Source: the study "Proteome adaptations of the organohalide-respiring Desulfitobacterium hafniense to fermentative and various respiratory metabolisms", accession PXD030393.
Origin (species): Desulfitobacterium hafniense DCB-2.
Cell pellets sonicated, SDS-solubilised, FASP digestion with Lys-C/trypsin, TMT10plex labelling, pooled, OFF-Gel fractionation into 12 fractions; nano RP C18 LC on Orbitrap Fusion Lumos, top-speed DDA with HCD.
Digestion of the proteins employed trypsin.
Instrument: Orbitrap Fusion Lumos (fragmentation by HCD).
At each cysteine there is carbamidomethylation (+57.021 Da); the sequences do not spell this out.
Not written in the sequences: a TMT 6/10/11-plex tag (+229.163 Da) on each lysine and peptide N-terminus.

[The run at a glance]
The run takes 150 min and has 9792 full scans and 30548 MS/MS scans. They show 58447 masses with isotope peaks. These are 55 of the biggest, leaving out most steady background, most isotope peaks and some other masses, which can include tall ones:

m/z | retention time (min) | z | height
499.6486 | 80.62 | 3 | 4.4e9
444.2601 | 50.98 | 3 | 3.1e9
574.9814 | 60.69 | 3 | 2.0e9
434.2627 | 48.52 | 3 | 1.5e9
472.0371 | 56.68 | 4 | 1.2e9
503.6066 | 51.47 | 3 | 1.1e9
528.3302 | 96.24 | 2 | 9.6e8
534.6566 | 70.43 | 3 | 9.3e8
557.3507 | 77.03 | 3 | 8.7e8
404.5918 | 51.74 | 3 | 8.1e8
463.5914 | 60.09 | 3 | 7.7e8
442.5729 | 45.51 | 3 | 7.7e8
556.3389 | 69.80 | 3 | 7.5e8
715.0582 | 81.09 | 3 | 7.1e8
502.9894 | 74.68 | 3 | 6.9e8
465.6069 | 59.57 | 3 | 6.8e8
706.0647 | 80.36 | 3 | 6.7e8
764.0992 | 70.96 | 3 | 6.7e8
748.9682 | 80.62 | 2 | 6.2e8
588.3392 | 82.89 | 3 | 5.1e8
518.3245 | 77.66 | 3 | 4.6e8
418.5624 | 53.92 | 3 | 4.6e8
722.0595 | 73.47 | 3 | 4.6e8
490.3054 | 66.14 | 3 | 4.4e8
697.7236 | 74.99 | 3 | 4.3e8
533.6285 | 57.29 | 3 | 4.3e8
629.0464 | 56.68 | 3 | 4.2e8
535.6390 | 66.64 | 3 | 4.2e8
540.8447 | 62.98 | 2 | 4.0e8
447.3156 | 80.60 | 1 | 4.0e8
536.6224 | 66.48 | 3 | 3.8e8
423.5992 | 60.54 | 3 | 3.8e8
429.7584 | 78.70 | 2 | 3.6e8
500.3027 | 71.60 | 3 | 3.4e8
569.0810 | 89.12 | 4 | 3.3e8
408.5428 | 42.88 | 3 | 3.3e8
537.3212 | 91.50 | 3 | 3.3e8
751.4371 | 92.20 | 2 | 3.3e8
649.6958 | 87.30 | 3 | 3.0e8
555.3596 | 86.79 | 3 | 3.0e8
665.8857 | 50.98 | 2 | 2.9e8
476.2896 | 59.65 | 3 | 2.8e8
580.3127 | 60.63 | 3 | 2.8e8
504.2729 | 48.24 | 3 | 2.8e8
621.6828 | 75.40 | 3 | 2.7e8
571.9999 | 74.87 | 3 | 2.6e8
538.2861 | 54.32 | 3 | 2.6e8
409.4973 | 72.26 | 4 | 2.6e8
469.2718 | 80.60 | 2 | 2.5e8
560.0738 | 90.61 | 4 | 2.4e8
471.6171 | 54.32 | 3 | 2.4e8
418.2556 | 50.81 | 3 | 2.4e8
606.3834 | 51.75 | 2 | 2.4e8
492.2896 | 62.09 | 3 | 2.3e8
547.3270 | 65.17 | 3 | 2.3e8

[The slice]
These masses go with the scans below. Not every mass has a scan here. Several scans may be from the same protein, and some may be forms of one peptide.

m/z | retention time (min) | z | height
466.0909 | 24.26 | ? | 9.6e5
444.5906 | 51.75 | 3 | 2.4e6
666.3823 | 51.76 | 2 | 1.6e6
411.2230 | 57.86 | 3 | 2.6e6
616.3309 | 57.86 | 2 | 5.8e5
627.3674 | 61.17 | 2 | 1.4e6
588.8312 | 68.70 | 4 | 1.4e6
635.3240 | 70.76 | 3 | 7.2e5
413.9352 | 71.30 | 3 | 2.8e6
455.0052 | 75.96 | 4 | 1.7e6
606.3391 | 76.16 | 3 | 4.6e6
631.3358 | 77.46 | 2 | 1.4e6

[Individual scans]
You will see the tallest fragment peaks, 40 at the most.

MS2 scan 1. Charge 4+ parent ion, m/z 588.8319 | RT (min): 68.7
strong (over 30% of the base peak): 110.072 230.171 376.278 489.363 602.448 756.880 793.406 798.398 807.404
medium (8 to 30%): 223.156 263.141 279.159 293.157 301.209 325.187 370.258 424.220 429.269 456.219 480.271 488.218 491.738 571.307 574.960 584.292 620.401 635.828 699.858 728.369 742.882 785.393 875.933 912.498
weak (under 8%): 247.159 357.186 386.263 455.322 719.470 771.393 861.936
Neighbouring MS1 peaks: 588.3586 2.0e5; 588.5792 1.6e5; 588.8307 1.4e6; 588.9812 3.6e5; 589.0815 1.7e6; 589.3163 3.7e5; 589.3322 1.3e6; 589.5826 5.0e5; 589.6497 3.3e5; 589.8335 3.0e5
Likeliest peptide: AQCIARPDEQGGTHLLK (prob. 0.99)
Peak identities: 110.072 -> immonium H, 230.171 -> cleaved tag, 301.209 -> b1, 370.258 -> y4^2+, 376.278 -> y1, 429.269 -> b2, 489.363 -> y2, 571.307 -> b8^2+, 584.292 -> b14^3+, 602.448 -> y3, 635.828 -> b9^2+, 699.858 -> b10^2+, 728.369 -> b11^2+, 756.880 -> b12^2+, 798.398 -> b13-H2O^2+, 807.404 -> b13^2+, 875.933 -> b14^2+, 912.498 -> b6-NH3

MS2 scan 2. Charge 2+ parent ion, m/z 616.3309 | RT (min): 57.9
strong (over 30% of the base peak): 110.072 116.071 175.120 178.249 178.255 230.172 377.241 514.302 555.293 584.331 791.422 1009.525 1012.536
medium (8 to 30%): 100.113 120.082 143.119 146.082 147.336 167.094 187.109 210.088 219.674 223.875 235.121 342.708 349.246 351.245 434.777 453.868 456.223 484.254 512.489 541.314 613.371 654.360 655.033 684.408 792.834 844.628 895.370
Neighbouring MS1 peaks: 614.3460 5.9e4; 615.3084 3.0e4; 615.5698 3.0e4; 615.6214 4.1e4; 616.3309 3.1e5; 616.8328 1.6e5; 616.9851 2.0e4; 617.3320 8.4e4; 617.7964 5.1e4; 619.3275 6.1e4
Likeliest peptide: FHVAPM(ox)ER (prob. 0.98)
Peak identities: 110.072 -> immonium H, 120.082 -> immonium F, 175.120 -> y1, 230.172 -> cleaved tag, 342.708 -> b4^2+, 349.246 -> a1, 377.241 -> b1, 484.254 -> y4-CH4SO, 514.302 -> b2, 555.293 -> y5-CH4SO, 584.331 -> precursor-CH4SO^2+, 613.371 -> b3, 654.360 -> y6-CH4SO, 684.408 -> b4, 791.422 -> y7-CH4SO

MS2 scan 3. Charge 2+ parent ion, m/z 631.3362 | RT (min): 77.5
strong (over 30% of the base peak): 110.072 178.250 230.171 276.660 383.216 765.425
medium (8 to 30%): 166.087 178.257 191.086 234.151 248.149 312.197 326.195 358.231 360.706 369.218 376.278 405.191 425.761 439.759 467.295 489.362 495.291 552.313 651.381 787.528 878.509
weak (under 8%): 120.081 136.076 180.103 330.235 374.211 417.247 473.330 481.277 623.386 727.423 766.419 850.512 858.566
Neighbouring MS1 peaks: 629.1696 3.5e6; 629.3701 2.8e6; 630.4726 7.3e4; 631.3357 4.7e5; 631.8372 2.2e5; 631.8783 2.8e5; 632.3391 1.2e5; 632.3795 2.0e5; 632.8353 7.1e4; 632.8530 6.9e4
Likeliest peptide: unknown

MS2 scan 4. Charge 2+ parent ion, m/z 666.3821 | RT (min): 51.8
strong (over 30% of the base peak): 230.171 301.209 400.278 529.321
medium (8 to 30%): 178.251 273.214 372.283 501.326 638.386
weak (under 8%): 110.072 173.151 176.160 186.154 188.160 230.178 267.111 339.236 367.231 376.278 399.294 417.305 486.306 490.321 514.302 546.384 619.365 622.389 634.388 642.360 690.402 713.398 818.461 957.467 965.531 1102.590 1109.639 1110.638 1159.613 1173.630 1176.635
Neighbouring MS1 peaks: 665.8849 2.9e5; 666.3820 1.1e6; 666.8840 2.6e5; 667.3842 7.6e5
Likeliest peptide: HFQAENK (prob. 0.90)
Peak identities: 110.072 -> immonium H, 230.171 -> cleaved tag, 339.236 -> a1, 367.231 -> b1, 376.278 -> y1, 486.306 -> a2, 490.321 -> y2, 514.302 -> b2, 619.365 -> y3, 642.360 -> b3, 690.402 -> y4, 713.398 -> b4, 818.461 -> y5, 965.531 -> y6

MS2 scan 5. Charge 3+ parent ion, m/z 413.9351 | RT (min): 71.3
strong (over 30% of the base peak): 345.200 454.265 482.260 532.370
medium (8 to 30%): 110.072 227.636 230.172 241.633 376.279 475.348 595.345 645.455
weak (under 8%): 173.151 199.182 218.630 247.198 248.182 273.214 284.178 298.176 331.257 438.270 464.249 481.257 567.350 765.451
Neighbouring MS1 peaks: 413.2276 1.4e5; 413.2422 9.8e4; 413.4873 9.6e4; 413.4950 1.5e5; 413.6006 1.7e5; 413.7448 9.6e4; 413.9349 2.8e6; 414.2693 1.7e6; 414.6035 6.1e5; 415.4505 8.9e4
Likeliest peptide: DHLLGVK (prob. 0.99)
Peak identities: 110.072 -> immonium H, 230.172 -> cleaved tag, 241.633 -> b2^2+, 298.176 -> b3^2+, 345.200 -> b1, 376.279 -> y1, 454.265 -> a2, 464.249 -> b2-H2O, 475.348 -> y2, 482.260 -> b2, 532.370 -> y3, 567.350 -> a3, 595.345 -> b3, 645.455 -> y4, 765.451 -> b5

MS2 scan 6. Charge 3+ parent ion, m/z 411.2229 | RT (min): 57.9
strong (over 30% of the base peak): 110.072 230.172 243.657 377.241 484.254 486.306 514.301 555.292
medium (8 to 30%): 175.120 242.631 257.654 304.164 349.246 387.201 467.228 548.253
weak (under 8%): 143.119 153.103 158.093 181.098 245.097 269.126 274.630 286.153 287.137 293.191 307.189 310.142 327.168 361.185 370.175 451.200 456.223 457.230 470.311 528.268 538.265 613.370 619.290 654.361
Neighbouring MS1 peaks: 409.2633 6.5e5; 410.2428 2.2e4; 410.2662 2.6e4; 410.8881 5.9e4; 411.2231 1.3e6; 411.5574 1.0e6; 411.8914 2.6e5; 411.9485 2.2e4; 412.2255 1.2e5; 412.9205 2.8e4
Same neutral mass as scan 2, at another charge and at about the same time. Shared peaks include that scan's b1, b2, b3 and y1.
Likeliest peptide: FHVAPM(ox)ER (prob. 0.99)
Peak identities: 110.072 -> immonium H, 158.093 -> y1-NH3, 175.120 -> y1, 230.172 -> cleaved tag, 242.631 -> y4-CH4SO^2+, 245.097 -> int. PM(ox), 257.654 -> b2^2+, 274.630 -> y4^2+, 286.153 -> y2-H2O, 287.137 -> y2-NH3, 304.164 -> y2, 307.189 -> b3^2+, 349.246 -> a1, 377.241 -> b1, 387.201 -> y3-CH4SO, 451.200 -> y3, 484.254 -> y4-CH4SO, 486.306 -> a2, 514.301 -> b2, 548.253 -> y4, 555.292 -> y5-CH4SO, 613.370 -> b3, 619.290 -> y5, 654.361 -> y6-CH4SO

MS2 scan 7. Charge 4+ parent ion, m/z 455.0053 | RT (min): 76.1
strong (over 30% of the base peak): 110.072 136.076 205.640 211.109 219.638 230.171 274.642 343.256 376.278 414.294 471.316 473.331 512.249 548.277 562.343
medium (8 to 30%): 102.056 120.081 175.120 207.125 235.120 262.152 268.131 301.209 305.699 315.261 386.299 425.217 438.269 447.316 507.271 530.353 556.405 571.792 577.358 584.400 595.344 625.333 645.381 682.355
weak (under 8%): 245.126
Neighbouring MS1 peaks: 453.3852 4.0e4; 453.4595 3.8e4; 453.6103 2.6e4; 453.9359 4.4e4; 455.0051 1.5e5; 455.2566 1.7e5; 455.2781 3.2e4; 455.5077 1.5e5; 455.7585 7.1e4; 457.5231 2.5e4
Likeliest peptide: LAGLAGVCHDM(ox)AK (prob. 0.99)
Peak identities: 110.072 -> immonium H, 230.171 -> cleaved tag, 315.261 -> a1, 343.256 -> b1, 376.278 -> y1, 386.299 -> a2, 414.294 -> b2, 447.316 -> y2, 471.316 -> b3, 530.353 -> y3-CH4SO, 556.405 -> a4, 584.400 -> b4, 645.381 -> y4-CH4SO

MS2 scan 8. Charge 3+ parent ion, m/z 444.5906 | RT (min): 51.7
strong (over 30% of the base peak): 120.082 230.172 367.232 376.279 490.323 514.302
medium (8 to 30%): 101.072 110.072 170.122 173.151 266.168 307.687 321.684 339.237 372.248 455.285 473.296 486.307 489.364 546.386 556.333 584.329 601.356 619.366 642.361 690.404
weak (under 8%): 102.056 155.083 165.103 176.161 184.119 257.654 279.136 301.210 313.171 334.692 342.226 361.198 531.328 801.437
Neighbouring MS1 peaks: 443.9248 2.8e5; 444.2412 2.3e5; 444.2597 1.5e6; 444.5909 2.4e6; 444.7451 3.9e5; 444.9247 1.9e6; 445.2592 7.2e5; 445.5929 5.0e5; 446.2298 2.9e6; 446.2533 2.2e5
The same neutral mass as scan 4, in a different charge state and at about the same time. Shared peaks include scan 4's b1, b2, b3, y1, y2, y3 and y4.
Likeliest peptide: HFQAENK (prob. 0.99)
Peak identities: 101.072 -> immonium Q, 102.056 -> immonium E, 110.072 -> immonium H, 120.082 -> immonium F, 184.119 -> b1^2+, 230.172 -> cleaved tag, 257.654 -> b2^2+, 313.171 -> b3-NH3^2+, 321.684 -> b3^2+, 339.237 -> a1, 367.232 -> b1, 376.279 -> y1, 473.296 -> y2-NH3, 486.307 -> a2, 490.323 -> y2, 514.302 -> b2, 601.356 -> y3-H2O, 619.366 -> y3, 642.361 -> b3, 690.404 -> y4, 801.437 -> y5-NH3

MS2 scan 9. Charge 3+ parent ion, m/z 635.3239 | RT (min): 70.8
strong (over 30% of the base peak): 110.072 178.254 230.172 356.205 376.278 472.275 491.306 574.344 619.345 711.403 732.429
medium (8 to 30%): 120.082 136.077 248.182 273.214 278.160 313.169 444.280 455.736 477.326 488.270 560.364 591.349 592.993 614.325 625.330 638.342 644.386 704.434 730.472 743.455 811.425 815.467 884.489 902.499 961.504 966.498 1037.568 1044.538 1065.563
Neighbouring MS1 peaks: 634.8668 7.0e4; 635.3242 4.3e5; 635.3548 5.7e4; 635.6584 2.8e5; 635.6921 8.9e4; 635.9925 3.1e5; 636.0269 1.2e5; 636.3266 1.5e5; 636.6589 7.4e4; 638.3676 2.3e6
Likeliest peptide: GGQFLM(ox)SYHM(ox)DK (prob. 0.99)
Peak identities: 110.072 -> immonium H, 120.082 -> immonium F, 136.077 -> immonium Y, 230.172 -> cleaved tag, 376.278 -> y1, 444.280 -> a3, 472.275 -> b3, 491.306 -> y2, 574.344 -> y3-CH4SO, 591.349 -> a4, 619.345 -> b4, 638.342 -> y3, 704.434 -> a5, 711.403 -> y4-CH4SO, 732.429 -> b5, 815.467 -> b6-CH4SO, 902.499 -> b7-CH4SO, 961.504 -> y6-CH4SO, 966.498 -> b7, 1065.563 -> b8-CH4SO

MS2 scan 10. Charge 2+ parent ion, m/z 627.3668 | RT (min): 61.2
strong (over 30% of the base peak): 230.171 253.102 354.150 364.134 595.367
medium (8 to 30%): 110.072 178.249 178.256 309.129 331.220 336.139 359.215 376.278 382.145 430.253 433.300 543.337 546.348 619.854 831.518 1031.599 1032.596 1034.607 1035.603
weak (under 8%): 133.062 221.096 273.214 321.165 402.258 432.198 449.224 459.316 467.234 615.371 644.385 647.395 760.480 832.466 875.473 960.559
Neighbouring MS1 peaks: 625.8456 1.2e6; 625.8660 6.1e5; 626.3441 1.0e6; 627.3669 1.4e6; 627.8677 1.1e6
Likeliest peptide: EALTSM(ox)K (prob. 0.90)
Peak identities: 230.171 -> cleaved tag, 331.220 -> a1, 359.215 -> b1, 376.278 -> y1, 402.258 -> a2, 430.253 -> b2, 459.316 -> y2-CH4SO, 543.337 -> b3, 546.348 -> y3-CH4SO, 595.367 -> precursor-CH4SO^2+, 644.385 -> b4, 647.395 -> y4-CH4SO, 760.480 -> y5-CH4SO, 831.518 -> y6-CH4SO

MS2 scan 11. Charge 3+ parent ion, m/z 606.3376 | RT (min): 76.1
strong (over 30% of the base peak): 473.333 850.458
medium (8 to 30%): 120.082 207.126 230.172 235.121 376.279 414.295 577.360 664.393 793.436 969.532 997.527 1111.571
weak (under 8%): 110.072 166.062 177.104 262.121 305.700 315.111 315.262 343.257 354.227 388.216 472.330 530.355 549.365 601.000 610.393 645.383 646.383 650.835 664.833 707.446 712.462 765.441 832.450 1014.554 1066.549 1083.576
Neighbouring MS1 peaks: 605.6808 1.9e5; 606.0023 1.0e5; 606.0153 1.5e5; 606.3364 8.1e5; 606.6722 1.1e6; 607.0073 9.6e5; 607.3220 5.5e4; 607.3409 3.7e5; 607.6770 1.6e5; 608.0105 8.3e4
The same neutral mass as scan 7, in a different charge state and at about the same time. Recurring here: scan 7's b1, b2 and y1.
Likeliest peptide: LAGLAGVCHDM(ox)AK (prob. 0.90)
Peak identities: 110.072 -> immonium H, 230.172 -> cleaved tag, 315.262 -> a1, 343.257 -> b1, 376.279 -> y1, 414.295 -> b2, 664.833 -> y10-H2O^2+, 712.462 -> b6

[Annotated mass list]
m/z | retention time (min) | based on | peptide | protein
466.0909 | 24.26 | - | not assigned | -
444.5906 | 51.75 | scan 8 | HFQAENK | CRISPR-associated helicase Cas3 (B8FSG0)
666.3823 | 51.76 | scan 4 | HFQAENK | CRISPR-associated helicase Cas3 (B8FSG0)
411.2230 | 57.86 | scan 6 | FHVAPM(ox)ER | CRISPR-associated helicase Cas3 (B8FSG0)
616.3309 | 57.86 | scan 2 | FHVAPM(ox)ER | CRISPR-associated helicase Cas3 (B8FSG0)
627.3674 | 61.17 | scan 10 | EALTSM(ox)K | fhs1
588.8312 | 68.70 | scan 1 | AQCIARPDEQGGTHLLK | CRISPR-associated helicase Cas3 (B8FSG0)
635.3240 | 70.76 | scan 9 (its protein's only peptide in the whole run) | GGQFLM(ox)SYHM(ox)DK | Fumarate reductase/succinate dehydrogenase flavoprotein domain protein (B8FYT4) (rests on one peptide)
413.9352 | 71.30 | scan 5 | DHLLGVK | CRISPR-associated helicase Cas3 (B8FSG0)
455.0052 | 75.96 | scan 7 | LAGLAGVCHDM(ox)AK | CRISPR-associated helicase Cas3 (B8FSG0)
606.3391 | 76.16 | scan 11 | LAGLAGVCHDM(ox)AK | CRISPR-associated helicase Cas3 (B8FSG0)
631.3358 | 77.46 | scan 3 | not assigned | -

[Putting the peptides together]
- Scans 1, 2, 4, 5, 6, 7, 8 and 11: 5 peptides of CRISPR-associated helicase Cas3 (Dhaf_3933, B8FSG0). These scans cover residues 8-31, 54-66, 220-227 and 545-551 of its 805 residues.